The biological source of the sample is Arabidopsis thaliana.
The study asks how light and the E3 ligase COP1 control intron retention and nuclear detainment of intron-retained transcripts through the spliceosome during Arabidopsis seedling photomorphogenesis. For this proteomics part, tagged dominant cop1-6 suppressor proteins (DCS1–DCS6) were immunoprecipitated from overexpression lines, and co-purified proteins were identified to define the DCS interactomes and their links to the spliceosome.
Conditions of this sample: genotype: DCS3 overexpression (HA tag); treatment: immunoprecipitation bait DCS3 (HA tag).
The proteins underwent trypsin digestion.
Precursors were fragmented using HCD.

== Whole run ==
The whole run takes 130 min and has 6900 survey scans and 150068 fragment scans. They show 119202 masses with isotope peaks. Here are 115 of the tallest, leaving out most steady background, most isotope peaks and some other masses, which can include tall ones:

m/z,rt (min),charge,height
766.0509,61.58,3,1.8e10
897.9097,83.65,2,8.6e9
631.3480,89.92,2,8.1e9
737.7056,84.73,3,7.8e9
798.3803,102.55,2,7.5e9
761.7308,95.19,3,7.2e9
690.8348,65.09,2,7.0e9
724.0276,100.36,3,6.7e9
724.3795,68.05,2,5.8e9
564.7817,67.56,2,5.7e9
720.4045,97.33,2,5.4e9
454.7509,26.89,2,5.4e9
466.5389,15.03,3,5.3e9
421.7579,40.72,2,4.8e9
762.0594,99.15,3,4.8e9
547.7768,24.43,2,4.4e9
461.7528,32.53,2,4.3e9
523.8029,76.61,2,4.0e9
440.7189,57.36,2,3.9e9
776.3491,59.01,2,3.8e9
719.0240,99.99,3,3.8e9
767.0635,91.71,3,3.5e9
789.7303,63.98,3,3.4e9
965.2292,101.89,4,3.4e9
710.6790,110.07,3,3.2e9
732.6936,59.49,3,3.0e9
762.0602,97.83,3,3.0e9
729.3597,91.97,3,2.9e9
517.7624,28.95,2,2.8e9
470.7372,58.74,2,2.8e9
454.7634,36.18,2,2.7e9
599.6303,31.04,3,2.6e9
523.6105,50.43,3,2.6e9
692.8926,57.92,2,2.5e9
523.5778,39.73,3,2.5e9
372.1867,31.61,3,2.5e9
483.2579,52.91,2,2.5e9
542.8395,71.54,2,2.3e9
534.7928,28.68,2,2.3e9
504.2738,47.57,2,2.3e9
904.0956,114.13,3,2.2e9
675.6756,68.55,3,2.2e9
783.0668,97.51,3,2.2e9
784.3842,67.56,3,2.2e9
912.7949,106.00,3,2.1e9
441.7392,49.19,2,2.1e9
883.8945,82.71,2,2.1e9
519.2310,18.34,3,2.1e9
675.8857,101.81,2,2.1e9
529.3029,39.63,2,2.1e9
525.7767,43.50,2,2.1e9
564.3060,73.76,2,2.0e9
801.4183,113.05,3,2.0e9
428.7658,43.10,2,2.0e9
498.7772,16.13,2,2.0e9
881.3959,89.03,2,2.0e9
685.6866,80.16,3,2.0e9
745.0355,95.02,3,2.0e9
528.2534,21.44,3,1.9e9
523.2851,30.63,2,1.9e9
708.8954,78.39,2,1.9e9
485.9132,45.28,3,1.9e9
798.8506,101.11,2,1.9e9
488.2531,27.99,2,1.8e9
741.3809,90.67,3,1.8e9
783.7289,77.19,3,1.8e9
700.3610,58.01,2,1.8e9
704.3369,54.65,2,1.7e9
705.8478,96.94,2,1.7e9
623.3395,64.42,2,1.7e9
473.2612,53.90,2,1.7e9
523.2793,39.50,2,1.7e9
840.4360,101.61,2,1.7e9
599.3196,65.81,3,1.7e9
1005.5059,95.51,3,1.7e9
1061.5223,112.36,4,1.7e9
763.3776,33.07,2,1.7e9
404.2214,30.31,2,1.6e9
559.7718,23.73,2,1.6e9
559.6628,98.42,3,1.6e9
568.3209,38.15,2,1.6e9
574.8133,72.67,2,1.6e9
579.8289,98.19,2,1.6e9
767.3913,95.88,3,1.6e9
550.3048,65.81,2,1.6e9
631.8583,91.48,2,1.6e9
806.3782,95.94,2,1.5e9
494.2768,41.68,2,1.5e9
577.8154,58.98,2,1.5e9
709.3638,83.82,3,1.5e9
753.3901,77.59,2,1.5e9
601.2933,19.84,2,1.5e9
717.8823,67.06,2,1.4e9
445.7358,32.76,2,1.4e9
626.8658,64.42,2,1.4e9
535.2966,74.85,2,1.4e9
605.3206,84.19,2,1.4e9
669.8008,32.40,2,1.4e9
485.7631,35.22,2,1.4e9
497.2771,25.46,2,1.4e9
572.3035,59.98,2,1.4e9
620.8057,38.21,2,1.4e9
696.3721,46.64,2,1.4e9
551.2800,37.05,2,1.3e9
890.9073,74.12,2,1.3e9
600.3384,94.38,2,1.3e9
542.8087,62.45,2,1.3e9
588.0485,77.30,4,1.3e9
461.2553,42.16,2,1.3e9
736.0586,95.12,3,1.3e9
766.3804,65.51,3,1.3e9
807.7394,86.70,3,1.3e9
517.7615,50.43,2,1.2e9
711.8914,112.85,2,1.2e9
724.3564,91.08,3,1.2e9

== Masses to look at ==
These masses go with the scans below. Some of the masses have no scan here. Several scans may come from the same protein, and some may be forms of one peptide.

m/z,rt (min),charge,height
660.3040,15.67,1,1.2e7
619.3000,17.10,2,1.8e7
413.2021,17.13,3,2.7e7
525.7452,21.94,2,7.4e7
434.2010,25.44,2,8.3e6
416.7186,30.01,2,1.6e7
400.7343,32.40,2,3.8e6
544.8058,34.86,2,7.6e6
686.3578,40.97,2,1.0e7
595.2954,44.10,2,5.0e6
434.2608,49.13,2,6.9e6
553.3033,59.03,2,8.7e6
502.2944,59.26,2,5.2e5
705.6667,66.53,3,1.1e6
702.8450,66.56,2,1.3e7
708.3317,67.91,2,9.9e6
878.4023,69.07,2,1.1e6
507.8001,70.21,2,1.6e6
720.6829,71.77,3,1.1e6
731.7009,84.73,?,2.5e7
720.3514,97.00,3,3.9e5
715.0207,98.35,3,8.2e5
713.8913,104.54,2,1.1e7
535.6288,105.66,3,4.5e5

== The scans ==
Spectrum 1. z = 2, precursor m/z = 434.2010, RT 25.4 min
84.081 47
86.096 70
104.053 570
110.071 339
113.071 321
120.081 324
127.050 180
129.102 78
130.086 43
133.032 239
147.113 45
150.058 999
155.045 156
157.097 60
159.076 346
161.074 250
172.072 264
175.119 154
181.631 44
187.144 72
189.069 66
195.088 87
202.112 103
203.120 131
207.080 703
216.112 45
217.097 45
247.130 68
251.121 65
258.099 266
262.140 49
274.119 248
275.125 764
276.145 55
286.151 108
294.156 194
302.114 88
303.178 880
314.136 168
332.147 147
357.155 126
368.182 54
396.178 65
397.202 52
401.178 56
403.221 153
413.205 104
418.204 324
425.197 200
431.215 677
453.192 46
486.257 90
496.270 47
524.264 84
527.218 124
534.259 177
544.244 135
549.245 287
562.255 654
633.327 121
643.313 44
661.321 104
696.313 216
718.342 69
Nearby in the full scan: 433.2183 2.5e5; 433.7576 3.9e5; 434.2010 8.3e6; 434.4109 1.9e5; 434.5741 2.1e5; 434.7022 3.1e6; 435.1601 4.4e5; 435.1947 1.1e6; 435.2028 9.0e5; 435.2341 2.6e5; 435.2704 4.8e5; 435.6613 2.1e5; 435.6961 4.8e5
Interpretation: HHGVMVGM (high)
Assigned peaks:
imm. M 104.053
imm. H 110.071
internal GV-CO 129.102
y(1) 150.058
internal GV 157.097
y(2)-H2O 189.069
internal HG 195.088
y(2) 207.080
b(4)++ 216.112
a(2) 247.130
b(2) 275.125
internal HGV 294.156
b(3)-H2O 314.136
b(3) 332.147
a(4) 403.221
b(4)-H2O 413.205
prec-H2O++ 425.197
b(4) 431.215
a(5) 534.259
b(5)-H2O 544.244
b(5) 562.255
a(6) 633.327
b(6)-H2O 643.313
b(6) 661.321
b(7) 718.342

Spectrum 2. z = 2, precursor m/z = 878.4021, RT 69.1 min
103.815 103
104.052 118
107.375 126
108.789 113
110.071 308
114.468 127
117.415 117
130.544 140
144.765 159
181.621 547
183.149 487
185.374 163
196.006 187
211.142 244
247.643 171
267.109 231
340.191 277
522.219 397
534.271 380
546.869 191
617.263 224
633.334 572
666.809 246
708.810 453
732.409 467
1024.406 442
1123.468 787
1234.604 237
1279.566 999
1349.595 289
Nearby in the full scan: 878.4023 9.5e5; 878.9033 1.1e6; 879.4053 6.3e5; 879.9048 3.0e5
Interpretation: PIEHGVVSNWDDMEK (high)
Assigned peaks:
imm. M 104.052
imm. H 110.071
a(2) 183.149
b(2) 211.142
internal EH 267.109
b(3) 340.191
y(4) 522.219
b(5) 534.271
b(6) 633.334
b(12)-NH3++ 666.809
y(12)++ 708.810
b(7) 732.409
y(8) 1024.406
y(9) 1123.468
b(11) 1234.604
y(11) 1279.566
b(12) 1349.595

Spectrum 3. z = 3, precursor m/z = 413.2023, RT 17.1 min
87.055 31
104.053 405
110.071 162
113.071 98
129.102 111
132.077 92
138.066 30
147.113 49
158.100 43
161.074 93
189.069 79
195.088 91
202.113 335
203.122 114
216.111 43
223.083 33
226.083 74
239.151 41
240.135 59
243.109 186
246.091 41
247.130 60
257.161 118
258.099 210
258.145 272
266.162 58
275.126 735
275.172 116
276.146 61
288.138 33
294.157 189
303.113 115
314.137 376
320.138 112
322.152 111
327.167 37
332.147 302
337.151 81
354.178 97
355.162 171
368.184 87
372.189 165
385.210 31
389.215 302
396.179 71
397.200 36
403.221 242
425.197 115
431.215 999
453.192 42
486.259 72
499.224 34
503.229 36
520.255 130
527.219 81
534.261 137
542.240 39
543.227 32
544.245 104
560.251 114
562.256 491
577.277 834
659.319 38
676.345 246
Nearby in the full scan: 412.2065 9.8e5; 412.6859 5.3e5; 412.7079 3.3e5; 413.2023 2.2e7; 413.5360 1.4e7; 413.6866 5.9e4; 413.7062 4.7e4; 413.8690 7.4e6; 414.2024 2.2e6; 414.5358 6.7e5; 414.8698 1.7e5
Compared with scan 1, this peptide measures about 370.20 Da heavier. Shared peaks include that scan's b(2), b(3), b(4), b(4)++ and b(5). Shifted by that mass: that scan's y(1) to 520.255 (y(4) here), y(2) to 577.277 (y(5) here).
Interpretation: HHGVMVGMNQK (high)
Assigned peaks:
imm. N 87.055
imm. M 104.053
imm. H 110.071
y(1)-H2O 129.102
b(2)++ 138.066
y(1) 147.113
internal GM-CO 161.074
internal GM 189.069
internal HG 195.088
b(4)++ 216.111
internal NQ 243.109
internal MN 246.091
a(2) 247.130
y(2)-H2O 257.161
y(2)-NH3 258.145
b(2) 275.126
y(2) 275.172
internal GVM 288.138
internal HGV 294.157
internal GMN 303.113
b(3)-H2O 314.137
b(3) 332.147
y(3)-NH3 372.189
y(3) 389.215
a(4) 403.221
b(8)++ 425.197
b(4) 431.215
y(4)-NH3 503.229
y(4) 520.255
a(5) 534.261
b(5)-H2O 544.245
y(5)-NH3 560.251
b(5) 562.256
y(5) 577.277
y(6)-NH3 659.319
y(6) 676.345

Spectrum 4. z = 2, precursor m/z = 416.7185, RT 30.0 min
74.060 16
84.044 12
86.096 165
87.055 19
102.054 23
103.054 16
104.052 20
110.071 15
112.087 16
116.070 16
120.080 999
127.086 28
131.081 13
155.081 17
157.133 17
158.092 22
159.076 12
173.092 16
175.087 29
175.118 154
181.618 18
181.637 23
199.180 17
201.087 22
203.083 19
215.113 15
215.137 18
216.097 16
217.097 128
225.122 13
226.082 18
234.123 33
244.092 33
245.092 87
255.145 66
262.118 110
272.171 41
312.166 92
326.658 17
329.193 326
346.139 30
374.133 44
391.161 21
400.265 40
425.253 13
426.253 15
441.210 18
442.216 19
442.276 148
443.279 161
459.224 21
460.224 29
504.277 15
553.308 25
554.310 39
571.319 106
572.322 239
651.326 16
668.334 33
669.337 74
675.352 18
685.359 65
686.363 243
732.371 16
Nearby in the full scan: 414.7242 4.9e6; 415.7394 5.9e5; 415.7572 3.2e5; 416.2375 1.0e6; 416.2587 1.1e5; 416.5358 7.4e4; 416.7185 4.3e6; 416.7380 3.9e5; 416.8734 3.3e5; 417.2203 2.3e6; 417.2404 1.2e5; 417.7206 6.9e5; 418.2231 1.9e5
Interpretation: FNEVAPR (high)
Assigned peaks:
imm. E-H2O 84.044
imm. N 87.055
imm. E 102.054
imm. R-NH3 112.087
imm. F 120.080
y(1)-NH3 158.092
y(1) 175.118
internal NE-CO 216.097
internal NE-H2O 226.082
a(2) 234.123
internal NE 244.092
b(2)-NH3 245.092
y(2)-NH3 255.145
b(2) 262.118
y(2) 272.171
b(3)-NH3 374.133
b(3) 391.161
y(4)-NH3 425.253
y(4) 442.276
y(5)-H2O 553.308
y(5) 571.319
y(6)-NH3 668.334
y(6) 685.359

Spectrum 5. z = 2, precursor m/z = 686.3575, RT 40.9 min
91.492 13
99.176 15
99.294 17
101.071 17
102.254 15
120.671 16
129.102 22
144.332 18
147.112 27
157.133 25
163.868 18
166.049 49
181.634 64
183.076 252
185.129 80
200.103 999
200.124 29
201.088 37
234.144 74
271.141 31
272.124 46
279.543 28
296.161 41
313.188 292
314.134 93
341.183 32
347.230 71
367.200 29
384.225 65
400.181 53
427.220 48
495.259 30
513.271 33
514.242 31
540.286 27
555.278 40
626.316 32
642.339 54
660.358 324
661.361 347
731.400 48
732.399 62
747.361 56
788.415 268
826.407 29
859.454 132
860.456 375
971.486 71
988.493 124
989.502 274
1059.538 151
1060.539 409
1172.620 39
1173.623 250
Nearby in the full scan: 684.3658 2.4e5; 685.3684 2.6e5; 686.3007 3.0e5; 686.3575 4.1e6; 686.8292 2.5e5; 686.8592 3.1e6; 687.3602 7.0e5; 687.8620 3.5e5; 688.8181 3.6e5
Interpretation: AQIAEAGAPTDISK (high)
Assigned peaks:
imm. Q 101.071
y(1)-H2O 129.102
y(1) 147.112
internal IA-CO 157.133
b(2)-NH3 183.076
internal IA 185.129
b(2) 200.103
internal AE 201.088
y(2) 234.144
internal AEA 272.124
b(3)-NH3 296.161
b(3) 313.188
internal PTD 314.134
y(3) 347.230
b(4)-NH3 367.200
b(4) 384.225
internal PTDI 427.220
b(5)-H2O 495.259
b(5) 513.271
y(6)-H2O 642.339
y(6) 660.358
y(7) 731.400
y(8) 788.415
y(9) 859.454
y(10)-NH3 971.486
y(10) 988.493
y(11) 1059.538
y(12) 1172.620

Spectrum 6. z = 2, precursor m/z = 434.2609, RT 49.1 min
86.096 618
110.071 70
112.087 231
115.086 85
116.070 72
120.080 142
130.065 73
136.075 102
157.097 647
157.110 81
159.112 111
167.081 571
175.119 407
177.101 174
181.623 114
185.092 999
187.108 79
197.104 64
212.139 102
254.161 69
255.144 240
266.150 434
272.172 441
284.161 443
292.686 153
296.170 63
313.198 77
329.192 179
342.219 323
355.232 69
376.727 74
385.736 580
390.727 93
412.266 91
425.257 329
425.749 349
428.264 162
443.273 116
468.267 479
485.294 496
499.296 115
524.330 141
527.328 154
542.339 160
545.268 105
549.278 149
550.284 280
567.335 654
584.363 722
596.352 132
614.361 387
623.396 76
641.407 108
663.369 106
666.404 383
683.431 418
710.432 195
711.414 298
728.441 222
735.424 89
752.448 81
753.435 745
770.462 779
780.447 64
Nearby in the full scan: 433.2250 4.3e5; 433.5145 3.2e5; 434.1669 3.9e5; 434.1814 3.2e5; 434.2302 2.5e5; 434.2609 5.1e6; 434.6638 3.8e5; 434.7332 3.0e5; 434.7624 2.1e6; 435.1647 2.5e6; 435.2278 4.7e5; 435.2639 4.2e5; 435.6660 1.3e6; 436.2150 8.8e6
Interpretation: PSVVGRPR (high)
Assigned peaks:
imm. R-NH3 112.087
a(2) 157.097
y(1)-H2O 157.110
internal SV-CO 159.112
b(2)-H2O 167.081
y(1) 175.119
b(2) 185.092
internal SV 187.108
y(2)-H2O 254.161
y(2)-NH3 255.144
b(3)-H2O 266.150
y(2) 272.172
b(3) 284.161
y(5)++ 292.686
internal VGR 313.198
y(6)++ 342.219
y(7)-H2O++ 376.727
y(7)++ 385.736
internal VVGR 412.266
prec-H2O++ 425.257
prec-NH3++ 425.749
y(4)-NH3 468.267
y(4) 485.294
y(5)-NH3 567.335
y(5) 584.363
b(6) 596.352
y(6)-NH3 666.404
y(6) 683.431
y(7)-H2O 752.448
y(7)-NH3 753.435
y(7) 770.462

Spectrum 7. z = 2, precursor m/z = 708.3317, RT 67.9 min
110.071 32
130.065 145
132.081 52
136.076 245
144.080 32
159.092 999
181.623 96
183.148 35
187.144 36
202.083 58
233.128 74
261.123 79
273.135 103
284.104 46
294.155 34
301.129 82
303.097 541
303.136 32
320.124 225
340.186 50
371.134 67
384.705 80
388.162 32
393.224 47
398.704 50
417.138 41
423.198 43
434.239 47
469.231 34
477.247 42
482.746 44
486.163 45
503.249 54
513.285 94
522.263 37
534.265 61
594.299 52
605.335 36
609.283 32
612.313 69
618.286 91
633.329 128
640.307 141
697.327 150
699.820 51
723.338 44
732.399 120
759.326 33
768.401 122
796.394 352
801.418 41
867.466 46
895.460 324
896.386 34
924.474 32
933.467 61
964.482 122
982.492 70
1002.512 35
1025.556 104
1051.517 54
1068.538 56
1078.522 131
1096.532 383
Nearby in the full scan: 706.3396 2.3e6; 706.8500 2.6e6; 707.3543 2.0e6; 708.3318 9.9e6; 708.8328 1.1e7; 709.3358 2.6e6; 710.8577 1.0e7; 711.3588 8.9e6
Interpretation: YPIEHGVVSNWD (high)
Assigned peaks:
imm. H 110.071
imm. Y 136.076
imm. W 159.092
internal SN 202.083
a(2) 233.128
b(2) 261.123
internal NW-CO 273.135
internal HGV 294.155
internal NW 301.129
y(2) 320.124
internal PIE 340.186
internal SNW 388.162
internal HGVV 393.224
b(7)++ 398.704
y(3)-NH3 417.138
internal EHGV 423.198
internal PIEH 477.247
b(9)-H2O++ 482.746
b(4) 503.249
internal PIEHG 534.265
a(5) 612.313
y(11)-NH3++ 618.286
internal PIEHGV 633.329
b(5) 640.307
b(6) 697.327
prec-NH3++ 699.820
y(7)-NH3 759.326
a(7) 768.401
b(7) 796.394
a(8) 867.466
b(8) 895.460
y(8)-NH3 896.386
b(9)-H2O 964.482
b(9) 982.492
a(10) 1068.538
b(10)-H2O 1078.522
b(10) 1096.532

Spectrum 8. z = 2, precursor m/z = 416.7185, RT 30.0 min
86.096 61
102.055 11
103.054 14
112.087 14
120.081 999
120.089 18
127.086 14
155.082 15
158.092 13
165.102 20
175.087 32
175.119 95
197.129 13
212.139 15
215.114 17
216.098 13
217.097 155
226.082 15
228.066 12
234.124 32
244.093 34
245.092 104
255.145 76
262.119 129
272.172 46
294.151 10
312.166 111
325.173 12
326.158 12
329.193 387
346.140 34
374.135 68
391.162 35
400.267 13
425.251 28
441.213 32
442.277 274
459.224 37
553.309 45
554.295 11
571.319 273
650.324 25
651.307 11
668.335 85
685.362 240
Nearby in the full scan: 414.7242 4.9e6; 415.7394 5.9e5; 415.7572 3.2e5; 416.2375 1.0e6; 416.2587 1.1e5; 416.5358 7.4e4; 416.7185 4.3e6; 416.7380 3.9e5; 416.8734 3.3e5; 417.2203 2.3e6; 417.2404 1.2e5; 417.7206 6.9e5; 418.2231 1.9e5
The same precursor as scan 4 and at about the same time. The peaks in common include scan 4's b(2), b(3), y(1), y(2), y(4), y(5) and y(6).
Interpretation: FNEVAPR (high)
Assigned peaks:
imm. E 102.055
imm. R-NH3 112.087
imm. F 120.081
y(1)-NH3 158.092
y(1) 175.119
internal NE-CO 216.098
internal NE-H2O 226.082
a(2) 234.124
internal NE 244.093
b(2)-NH3 245.092
y(2)-NH3 255.145
b(2) 262.119
y(2) 272.172
b(3)-NH3 374.135
b(3) 391.162
y(4)-NH3 425.251
y(4) 442.277
y(5)-H2O 553.309
y(5)-NH3 554.295
y(5) 571.319
y(6)-NH3 668.335
y(6) 685.362

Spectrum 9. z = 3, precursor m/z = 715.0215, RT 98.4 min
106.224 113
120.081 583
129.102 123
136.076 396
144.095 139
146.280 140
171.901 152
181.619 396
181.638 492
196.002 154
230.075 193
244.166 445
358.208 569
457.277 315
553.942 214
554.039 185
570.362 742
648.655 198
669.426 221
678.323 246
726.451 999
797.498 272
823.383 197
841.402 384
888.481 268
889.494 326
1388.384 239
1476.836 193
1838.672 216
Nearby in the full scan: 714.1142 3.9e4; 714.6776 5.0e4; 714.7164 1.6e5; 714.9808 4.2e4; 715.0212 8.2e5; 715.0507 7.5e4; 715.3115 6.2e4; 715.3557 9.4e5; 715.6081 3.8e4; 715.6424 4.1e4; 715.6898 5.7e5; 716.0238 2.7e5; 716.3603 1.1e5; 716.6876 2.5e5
Interpretation: KDGVFMYFEDNAGVIVNPK (high)
Assigned peaks:
imm. F 120.081
y(1)-H2O 129.102
imm. Y 136.076
internal DN 230.075
y(2) 244.166
y(3) 358.208
y(4) 457.277
y(5) 570.362
y(6) 669.426
b(6) 678.323
y(7) 726.451
b(7)-H2O 823.383

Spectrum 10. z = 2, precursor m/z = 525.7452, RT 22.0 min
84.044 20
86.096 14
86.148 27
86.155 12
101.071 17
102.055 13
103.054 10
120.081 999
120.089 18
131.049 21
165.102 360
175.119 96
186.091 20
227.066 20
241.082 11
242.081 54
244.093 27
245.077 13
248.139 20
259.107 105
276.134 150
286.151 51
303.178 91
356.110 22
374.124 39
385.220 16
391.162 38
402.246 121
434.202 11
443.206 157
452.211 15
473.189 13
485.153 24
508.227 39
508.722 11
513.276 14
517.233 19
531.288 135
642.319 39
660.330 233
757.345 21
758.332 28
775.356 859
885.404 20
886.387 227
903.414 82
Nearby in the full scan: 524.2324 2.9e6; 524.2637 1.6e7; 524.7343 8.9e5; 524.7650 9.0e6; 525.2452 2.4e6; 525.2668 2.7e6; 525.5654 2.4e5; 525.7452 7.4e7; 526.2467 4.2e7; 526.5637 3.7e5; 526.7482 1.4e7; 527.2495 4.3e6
Interpretation: FQDLEDQR (medium); alternatively FQDELDQR (very low)
Assigned peaks (best match):
imm. E-H2O 84.044
imm. L/I 86.096
imm. Q 101.071
imm. E 102.055
imm. F 120.081
y(1) 175.119
internal ED-H2O 227.066
internal QD 244.093
internal ED 245.077
a(2) 248.139
b(2)-NH3 259.107
b(2) 276.134
y(2)-NH3 286.151
y(2) 303.178
b(3) 391.162
y(7)-H2O++ 443.206
y(7)++ 452.211
internal DLED 473.189
prec-NH3++ 517.233
y(5)-H2O 642.319
y(5) 660.330
y(6)-H2O 757.345
y(6)-NH3 758.332
y(6) 775.356
y(7)-H2O 885.404
y(7)-NH3 886.387
y(7) 903.414

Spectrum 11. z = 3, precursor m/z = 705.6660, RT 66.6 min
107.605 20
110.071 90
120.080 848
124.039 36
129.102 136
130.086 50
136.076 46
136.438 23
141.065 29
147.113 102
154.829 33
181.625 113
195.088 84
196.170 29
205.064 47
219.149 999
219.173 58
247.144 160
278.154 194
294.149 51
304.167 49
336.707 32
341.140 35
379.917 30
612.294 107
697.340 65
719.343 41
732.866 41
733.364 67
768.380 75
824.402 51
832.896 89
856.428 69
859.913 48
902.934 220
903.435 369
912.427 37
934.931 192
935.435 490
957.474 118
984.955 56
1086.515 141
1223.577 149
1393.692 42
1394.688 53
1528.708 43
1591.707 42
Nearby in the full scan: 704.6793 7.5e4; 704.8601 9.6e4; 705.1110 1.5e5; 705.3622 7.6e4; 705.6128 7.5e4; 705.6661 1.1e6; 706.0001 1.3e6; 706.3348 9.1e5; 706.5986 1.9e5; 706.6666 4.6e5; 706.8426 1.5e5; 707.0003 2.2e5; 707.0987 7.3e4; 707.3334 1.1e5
Interpretation: FVGM[+15.9949]EAAGIHETTYNSIMK (high)
Assigned peaks:
imm. H 110.071
imm. F 120.080
y(1)-H2O 129.102
y(1)-NH3 130.086
imm. Y 136.076
y(1) 147.113
internal GM[+15.9949] 205.064
a(2) 219.149
b(2) 247.144
y(2) 278.154
b(3) 304.167
y(10)++ 612.294
y(12)++ 697.340
y(13)++ 732.866
y(13)++ iso1 733.364
y(14)++ 768.380
y(15)-NH3++ 824.402
y(15)++ 832.896
y(7) 856.428
y(17)-CH4SO++ 902.934
y(17)-CH4SO++ iso1 903.435
y(17)++ 934.931
y(8) 957.474
b(18)++ 984.955
y(9) 1086.515
y(10) 1223.577
y(12) 1393.692
y(12) iso1 1394.688

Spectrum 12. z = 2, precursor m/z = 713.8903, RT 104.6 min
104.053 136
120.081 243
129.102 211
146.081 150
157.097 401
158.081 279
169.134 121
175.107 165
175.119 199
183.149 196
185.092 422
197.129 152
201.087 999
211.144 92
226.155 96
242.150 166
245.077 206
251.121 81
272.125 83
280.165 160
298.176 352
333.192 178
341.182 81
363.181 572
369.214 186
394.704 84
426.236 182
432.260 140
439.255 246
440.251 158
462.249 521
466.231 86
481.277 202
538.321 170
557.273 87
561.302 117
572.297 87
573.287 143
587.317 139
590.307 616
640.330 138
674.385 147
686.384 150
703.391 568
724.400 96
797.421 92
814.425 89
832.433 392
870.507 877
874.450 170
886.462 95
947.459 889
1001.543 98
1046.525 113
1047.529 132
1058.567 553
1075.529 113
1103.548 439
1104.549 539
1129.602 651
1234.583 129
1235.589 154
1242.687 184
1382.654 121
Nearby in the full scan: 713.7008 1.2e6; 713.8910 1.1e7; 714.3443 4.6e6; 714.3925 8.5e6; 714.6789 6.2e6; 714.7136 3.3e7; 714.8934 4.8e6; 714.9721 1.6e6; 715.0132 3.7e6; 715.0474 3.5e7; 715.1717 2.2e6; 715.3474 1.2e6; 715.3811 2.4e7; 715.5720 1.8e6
Interpretation: unknown

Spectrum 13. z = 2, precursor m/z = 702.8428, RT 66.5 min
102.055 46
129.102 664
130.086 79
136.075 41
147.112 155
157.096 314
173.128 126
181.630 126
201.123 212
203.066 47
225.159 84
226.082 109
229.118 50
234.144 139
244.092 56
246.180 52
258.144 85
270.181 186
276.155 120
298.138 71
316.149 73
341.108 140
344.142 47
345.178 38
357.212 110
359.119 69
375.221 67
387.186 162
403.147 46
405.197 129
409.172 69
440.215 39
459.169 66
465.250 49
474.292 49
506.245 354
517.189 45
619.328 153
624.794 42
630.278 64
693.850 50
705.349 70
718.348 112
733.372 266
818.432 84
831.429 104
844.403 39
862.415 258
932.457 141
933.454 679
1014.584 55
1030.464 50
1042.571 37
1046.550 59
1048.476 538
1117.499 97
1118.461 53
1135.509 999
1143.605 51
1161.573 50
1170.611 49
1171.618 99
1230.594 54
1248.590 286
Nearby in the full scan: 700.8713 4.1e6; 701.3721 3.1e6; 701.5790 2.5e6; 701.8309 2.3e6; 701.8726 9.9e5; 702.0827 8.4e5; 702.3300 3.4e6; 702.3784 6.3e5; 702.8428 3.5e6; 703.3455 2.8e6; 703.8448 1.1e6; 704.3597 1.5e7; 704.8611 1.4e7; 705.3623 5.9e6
Interpretation: GVLSDAENLTEEK (high)
Assigned peaks:
imm. E 102.055
a(2) 129.102
y(1)-NH3 130.086
y(1) 147.112
b(2) 157.096
internal LS-CO 173.128
internal LS 201.123
internal SD 203.066
internal EN-H2O 226.082
internal EN 244.092
y(2)-H2O 258.144
b(3) 270.181
y(2) 276.155
internal LSD-H2O 298.138
internal LSD 316.149
b(4) 357.212
y(3)-H2O 387.186
internal SDAE 403.147
y(3) 405.197
y(4) 506.245
y(5) 619.328
y(11)++ 624.794
y(6) 733.372
y(7)-H2O 844.403
y(7) 862.415
y(8) 933.454
y(9)-H2O 1030.464
y(9) 1048.476
y(10)-H2O 1117.499
y(10) 1135.509
y(11)-H2O 1230.594
y(11) 1248.590

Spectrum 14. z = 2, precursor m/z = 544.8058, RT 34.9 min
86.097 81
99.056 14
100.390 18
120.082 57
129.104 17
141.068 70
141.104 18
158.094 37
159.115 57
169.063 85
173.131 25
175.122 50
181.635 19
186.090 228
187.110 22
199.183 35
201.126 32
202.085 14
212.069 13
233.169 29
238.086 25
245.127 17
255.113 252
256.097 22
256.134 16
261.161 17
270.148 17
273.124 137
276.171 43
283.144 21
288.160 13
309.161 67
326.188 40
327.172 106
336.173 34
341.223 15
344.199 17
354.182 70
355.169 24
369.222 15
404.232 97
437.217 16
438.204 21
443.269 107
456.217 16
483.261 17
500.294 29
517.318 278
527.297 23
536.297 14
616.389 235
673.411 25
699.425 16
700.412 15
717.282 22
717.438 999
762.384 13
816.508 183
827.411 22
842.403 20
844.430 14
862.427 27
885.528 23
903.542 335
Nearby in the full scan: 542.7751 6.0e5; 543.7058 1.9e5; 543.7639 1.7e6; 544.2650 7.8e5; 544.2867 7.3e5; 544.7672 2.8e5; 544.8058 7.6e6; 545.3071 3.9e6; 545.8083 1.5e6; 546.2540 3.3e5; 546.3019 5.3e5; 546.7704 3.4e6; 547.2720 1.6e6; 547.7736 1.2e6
Interpretation: ANSVTVLQTR (high)
Assigned peaks:
imm. L/I 86.097
a(2) 158.094
internal SV-CO 159.115
b(2)-NH3 169.063
internal VT-CO 173.131
y(1) 175.122
b(2) 186.090
internal SV 187.110
internal VT 201.126
internal NS 202.085
a(3) 245.127
b(3)-H2O 255.113
b(3)-NH3 256.097
internal SVT-H2O 270.148
b(3) 273.124
y(2) 276.171
internal SVT 288.160
internal VLQ 341.223
b(4)-H2O 354.182
b(4)-NH3 355.169
y(3) 404.232
y(8)-H2O++ 443.269
b(5)-NH3 456.217
y(4)-NH3 500.294
y(4) 517.318
y(5) 616.389
y(6)-H2O 699.425
y(6)-NH3 700.412
y(6) 717.438
y(7) 816.508
y(8)-H2O 885.528
y(8) 903.542

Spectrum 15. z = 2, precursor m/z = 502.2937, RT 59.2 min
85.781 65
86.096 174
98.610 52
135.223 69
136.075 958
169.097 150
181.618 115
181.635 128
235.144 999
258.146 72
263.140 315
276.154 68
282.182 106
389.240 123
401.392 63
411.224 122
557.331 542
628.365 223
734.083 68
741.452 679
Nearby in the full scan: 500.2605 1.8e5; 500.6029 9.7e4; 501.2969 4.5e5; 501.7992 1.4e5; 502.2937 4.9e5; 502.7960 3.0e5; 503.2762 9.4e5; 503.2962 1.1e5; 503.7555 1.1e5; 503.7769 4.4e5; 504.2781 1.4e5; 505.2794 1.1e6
Interpretation: YVLAPALEK (high)
Assigned peaks:
imm. L/I 86.096
imm. Y 136.075
internal AP 169.097
a(2) 235.144
y(2)-H2O 258.146
b(2) 263.140
y(2) 276.154
internal LAP 282.182
y(3) 389.240
internal PALE 411.224
y(5) 557.331
y(6) 628.365
y(7) 741.452

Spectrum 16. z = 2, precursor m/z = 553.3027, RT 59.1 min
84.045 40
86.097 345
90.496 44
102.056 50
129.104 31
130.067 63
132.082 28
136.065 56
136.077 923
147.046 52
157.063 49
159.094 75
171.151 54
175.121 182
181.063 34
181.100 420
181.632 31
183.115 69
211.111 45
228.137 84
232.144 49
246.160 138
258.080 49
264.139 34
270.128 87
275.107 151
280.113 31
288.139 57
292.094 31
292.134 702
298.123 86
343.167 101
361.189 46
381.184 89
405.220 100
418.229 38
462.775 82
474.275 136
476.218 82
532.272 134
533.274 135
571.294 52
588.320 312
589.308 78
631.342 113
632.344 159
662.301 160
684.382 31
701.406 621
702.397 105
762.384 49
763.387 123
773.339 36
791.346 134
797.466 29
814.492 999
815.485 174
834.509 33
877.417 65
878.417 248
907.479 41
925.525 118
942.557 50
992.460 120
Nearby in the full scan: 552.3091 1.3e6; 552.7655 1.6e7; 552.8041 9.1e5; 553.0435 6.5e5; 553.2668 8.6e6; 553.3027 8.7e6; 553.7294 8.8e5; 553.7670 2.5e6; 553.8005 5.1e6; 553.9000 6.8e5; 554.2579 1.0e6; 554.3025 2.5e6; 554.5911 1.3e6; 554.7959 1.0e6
Interpretation: YQIINGLER (high)
Assigned peaks:
imm. E-H2O 84.045
imm. L/I 86.097
imm. E 102.056
imm. Y 136.077
y(1) 175.121
internal IN 228.137
a(2) 264.139
b(2)-NH3 275.107
b(2) 292.134
b(3) 405.220
y(8)-H2O++ 462.775
y(4) 474.275
y(5)-NH3 571.294
y(5) 588.320
y(6)-NH3 684.382
y(6) 701.406
y(7)-NH3 797.466
y(7) 814.492
y(8)-NH3 925.525
y(8) 942.557

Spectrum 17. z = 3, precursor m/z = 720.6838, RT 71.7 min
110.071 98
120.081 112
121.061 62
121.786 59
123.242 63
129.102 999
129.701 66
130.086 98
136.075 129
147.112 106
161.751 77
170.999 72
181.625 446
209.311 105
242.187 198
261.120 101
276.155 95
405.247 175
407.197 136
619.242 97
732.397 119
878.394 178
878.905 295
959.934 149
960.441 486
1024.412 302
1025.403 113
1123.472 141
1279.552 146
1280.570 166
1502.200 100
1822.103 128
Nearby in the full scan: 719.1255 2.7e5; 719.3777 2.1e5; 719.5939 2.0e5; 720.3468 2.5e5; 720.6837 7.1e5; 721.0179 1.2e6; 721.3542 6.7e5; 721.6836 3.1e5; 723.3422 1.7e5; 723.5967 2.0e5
Relative to scan 2, this peptide measures about 404.24 Da heavier. The peaks in common include scan 2's y(8), y(9) and y(11).
Interpretation: LKYPIEHGVVSNWDDMEK (fairly high)
Assigned peaks:
imm. H 110.071
y(1)-H2O 129.102
y(1)-NH3 130.086
imm. Y 136.075
y(1) 147.112
b(2) 242.187
y(2) 276.155
b(3) 405.247
y(3) 407.197
y(5)-H2O 619.242
y(15)++ 878.394
y(16)++ 959.934
y(8) 1024.412
y(9) 1123.472
y(11) 1279.552

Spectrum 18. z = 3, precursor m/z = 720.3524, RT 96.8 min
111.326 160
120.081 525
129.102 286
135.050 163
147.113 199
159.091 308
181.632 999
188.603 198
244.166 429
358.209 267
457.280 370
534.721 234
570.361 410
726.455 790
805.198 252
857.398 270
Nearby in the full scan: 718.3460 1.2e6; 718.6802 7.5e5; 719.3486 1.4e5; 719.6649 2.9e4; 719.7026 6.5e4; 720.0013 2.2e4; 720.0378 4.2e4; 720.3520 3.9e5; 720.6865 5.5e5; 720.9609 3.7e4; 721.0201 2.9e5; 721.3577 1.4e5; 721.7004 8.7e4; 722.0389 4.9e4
Compared with scan 9, this peptide measures about 15.99 Da heavier. Recurring here: that scan's y(2), y(3), y(4), y(5) and y(7).
Interpretation: KDGVFM[+15.9949]YFEDNAGVIVNPK (fairly high)
Assigned peaks:
imm. F 120.081
y(1)-H2O 129.102
y(1) 147.113
y(2) 244.166
y(3) 358.209
y(4) 457.280
y(5) 570.361
y(7) 726.455
b(7) 857.398

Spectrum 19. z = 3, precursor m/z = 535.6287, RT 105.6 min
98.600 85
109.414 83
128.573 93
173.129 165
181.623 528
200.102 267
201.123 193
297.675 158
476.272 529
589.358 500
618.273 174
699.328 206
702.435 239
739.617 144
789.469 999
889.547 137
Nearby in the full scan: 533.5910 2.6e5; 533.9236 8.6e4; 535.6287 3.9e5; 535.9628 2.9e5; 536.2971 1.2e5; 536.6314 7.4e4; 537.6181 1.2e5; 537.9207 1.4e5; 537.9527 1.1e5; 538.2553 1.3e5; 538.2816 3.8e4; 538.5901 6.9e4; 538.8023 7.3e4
Interpretation: AQTTTDVVSLLSEIK (fairly high)
Assigned peaks:
internal SL-CO 173.129
b(2) 200.102
internal SL 201.123
y(4) 476.272
y(5) 589.358
b(6) 618.273
b(7)-H2O 699.328
y(6) 702.435
y(7) 789.469

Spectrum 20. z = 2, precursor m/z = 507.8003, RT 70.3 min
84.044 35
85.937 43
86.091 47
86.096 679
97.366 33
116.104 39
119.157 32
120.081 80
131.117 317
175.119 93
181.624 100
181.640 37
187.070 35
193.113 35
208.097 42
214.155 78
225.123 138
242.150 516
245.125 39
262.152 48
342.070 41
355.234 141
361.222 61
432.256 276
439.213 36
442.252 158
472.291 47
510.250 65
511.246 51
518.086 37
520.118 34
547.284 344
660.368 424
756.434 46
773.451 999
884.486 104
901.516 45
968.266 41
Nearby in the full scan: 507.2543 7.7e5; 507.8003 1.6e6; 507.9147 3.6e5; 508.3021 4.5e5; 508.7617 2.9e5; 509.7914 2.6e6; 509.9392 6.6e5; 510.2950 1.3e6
Interpretation: LQLLDAVSR (high)
Assigned peaks:
imm. Q-NH3 84.044
imm. L/I 86.096
y(1) 175.119
internal DA 187.070
a(2) 214.155
b(2)-NH3 225.123
b(2) 242.150
y(2)-NH3 245.125
y(2) 262.152
b(3) 355.234
y(3) 361.222
y(4) 432.256
y(8)-H2O++ 442.252
y(5) 547.284
y(6) 660.368
y(7) 773.451
y(8)-NH3 884.486
y(8) 901.516

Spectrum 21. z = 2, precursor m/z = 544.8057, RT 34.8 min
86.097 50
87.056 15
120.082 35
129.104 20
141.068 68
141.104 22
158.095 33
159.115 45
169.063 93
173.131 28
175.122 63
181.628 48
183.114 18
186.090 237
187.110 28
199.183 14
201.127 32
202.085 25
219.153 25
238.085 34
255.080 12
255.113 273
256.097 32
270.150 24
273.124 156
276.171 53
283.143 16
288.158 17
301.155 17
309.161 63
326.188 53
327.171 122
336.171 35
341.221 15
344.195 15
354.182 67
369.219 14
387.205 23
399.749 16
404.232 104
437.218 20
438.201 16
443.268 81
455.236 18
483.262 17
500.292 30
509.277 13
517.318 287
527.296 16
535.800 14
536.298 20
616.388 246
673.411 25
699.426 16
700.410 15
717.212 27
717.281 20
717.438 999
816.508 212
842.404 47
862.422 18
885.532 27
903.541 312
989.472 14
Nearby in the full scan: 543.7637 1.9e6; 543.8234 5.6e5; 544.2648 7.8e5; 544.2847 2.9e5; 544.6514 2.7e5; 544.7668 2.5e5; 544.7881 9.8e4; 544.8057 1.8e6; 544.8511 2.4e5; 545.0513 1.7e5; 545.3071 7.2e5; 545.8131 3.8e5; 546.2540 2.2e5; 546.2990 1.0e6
The same precursor as scan 14 and at about the same time. Shared peaks include that scan's y(1), y(2), y(3), y(4), y(5), y(6), y(7) and y(8).
Interpretation: ANSVTVLQTR (high)
Assigned peaks:
imm. L/I 86.097
imm. N 87.056
a(2) 158.095
internal SV-CO 159.115
b(2)-NH3 169.063
internal VT-CO 173.131
y(1) 175.122
internal VT-H2O 183.114
b(2) 186.090
internal SV 187.110
internal VT 201.127
internal NS 202.085
b(3)-H2O 255.113
b(3)-NH3 256.097
internal SVT-H2O 270.150
b(3) 273.124
y(2) 276.171
internal NSV-H2O 283.143
internal SVT 288.158
internal NSV 301.155
b(4)-H2O 354.182
y(3)-NH3 387.205
y(7)-H2O++ 399.749
y(3) 404.232
y(8)-H2O++ 443.268
b(5)-H2O 455.236
y(4)-NH3 500.292
y(4) 517.318
prec-NH3++ 536.298
y(5) 616.388
y(6)-H2O 699.426
y(6)-NH3 700.410
y(6) 717.438
y(7) 816.508
y(8)-H2O 885.532
y(8) 903.541

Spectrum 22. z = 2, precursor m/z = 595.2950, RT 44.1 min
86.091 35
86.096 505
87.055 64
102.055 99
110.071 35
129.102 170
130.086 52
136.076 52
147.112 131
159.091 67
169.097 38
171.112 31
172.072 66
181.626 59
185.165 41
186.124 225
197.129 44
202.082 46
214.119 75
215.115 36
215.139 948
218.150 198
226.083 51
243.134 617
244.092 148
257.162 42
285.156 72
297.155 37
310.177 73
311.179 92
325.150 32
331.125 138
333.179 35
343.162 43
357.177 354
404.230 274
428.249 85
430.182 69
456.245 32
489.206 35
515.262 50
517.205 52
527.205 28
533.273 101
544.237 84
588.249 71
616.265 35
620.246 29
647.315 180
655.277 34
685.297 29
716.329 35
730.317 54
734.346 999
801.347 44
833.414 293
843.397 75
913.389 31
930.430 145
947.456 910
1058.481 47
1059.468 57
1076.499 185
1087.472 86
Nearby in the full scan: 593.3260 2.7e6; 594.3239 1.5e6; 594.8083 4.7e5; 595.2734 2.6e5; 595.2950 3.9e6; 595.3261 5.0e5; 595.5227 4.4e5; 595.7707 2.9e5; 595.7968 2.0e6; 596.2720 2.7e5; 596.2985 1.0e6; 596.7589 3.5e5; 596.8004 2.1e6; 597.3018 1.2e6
Interpretation: LENVSNEWAK (high)
Assigned peaks:
imm. L/I 86.096
imm. N 87.055
imm. E 102.055
y(1)-H2O 129.102
y(1)-NH3 130.086
y(1) 147.112
imm. W 159.091
internal NV-CO 186.124
internal SN 202.082
internal NV 214.119
a(2) 215.139
y(2) 218.150
internal EN-H2O 226.083
b(2) 243.134
internal EN 244.092
internal ENV-H2O 325.150
internal SNE 331.125
internal ENV 343.162
b(3) 357.177
y(3) 404.230
a(4) 428.249
b(4) 456.245
y(4)-H2O 515.262
internal SNEW 517.205
y(4) 533.273
y(5) 647.315
y(6)-H2O 716.329
y(6) 734.346
y(7) 833.414
y(8)-NH3 930.430
y(8) 947.456
y(9)-H2O 1058.481
y(9)-NH3 1059.468
y(9) 1076.499

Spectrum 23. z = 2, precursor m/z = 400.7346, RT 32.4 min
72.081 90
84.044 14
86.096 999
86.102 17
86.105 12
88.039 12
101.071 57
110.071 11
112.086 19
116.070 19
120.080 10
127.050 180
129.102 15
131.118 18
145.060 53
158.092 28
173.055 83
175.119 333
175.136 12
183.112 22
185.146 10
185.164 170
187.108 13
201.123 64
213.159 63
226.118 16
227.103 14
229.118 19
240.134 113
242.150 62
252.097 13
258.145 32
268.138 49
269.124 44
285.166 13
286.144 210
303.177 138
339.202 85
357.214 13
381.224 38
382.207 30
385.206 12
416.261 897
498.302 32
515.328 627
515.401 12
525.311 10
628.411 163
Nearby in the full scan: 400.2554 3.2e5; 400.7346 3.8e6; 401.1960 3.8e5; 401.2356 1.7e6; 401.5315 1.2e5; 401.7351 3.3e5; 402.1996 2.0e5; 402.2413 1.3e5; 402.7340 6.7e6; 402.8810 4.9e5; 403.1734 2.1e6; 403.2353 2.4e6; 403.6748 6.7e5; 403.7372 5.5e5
Interpretation: GDLVLQR (high)
Assigned peaks:
imm. V 72.081
imm. Q-NH3 84.044
imm. L/I 86.096
imm. D 88.039
imm. Q 101.071
imm. R-NH3 112.086
a(2) 145.060
y(1)-NH3 158.092
b(2) 173.055
y(1) 175.119
internal LV-CO 185.164
internal DL-CO 201.123
internal LV 213.159
internal DL 229.118
internal LQ 242.150
a(3) 258.145
y(2)-H2O 285.166
y(2) 303.177
a(4) 357.214
b(4) 385.206
y(3) 416.261
y(4) 515.328
y(5) 628.411

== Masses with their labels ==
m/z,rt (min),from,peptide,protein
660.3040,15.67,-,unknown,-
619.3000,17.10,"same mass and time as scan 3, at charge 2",HHGVMVGMNQK,ACT8 (or a close relative)
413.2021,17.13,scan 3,HHGVMVGMNQK,ACT8 (or a close relative)
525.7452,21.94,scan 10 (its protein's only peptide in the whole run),FQDLEDQR (uncertain),"Retroelement pol polyprotein-like (Q9LS18), if the peptide is right (rests on one peptide)"
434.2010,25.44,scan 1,HHGVMVGM,ACT8 (or a close relative)
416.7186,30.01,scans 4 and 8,FNEVAPR,hypothetical protein (A0A7G2E847)
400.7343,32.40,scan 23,GDLVLQR,SKIP5
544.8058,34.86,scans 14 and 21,ANSVTVLQTR,SKIP5
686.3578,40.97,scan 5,AQIAEAGAPTDISK,T1N6.22
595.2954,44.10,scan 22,LENVSNEWAK,T1N6.22
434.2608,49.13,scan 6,PSVVGRPR,ACT8 (or a close relative)
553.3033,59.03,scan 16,YQIINGLER,RE (or a close relative)
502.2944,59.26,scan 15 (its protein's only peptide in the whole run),YVLAPALEK,Small-subunit processome Utp12 domain-containing protein (A0A654FBA3) (rests on one peptide)
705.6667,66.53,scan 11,FVGM[+15.9949]EAAGIHETTYNSIMK,ACT8 (or a close relative)
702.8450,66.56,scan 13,GVLSDAENLTEEK,T1N6.22
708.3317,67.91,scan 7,YPIEHGVVSNWD,ACT8 (or a close relative)
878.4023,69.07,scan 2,PIEHGVVSNWDDMEK,ACT8 (or a close relative)
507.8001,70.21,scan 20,LQLLDAVSR,PI4KA1
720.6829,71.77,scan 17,LKYPIEHGVVSNWDDMEK,ACT8 (or a close relative)
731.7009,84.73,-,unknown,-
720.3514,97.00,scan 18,KDGVFM[+15.9949]YFEDNAGVIVNPK,RPL23A
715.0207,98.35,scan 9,KDGVFMYFEDNAGVIVNPK,RPL23A
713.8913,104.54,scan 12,unknown,-
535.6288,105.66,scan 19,AQTTTDVVSLLSEIK,PI4KA1

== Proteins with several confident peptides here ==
- Scans 1, 2, 3, 6, 7, 11 and 17: 7 peptides of Actin-8 (ACT8, Q96293). These scans cover residues 34-52, 69-86 and 268-286 of its 377 residues. Each could also come from a close relative.
- Scans 5, 13 and 22: 3 peptides of T1N6.22 protein (T1N6.22, Q9LQ75). These scans cover residues 137-150 and 199-221 of its 325 residues.
- Scans 14, 21 and 23: 2 peptides of F-box protein SKIP5 (SKIP5, Q94FT2). These scans cover residues 228-237 and 249-255 of its 274 residues.
- Scans 19 and 20: 2 peptides of Phosphatidylinositol 4-kinase alpha 1 (PI4KA1, Q9SXA1). These scans cover residues 551-559 and 1006-1020 of its 2028 residues.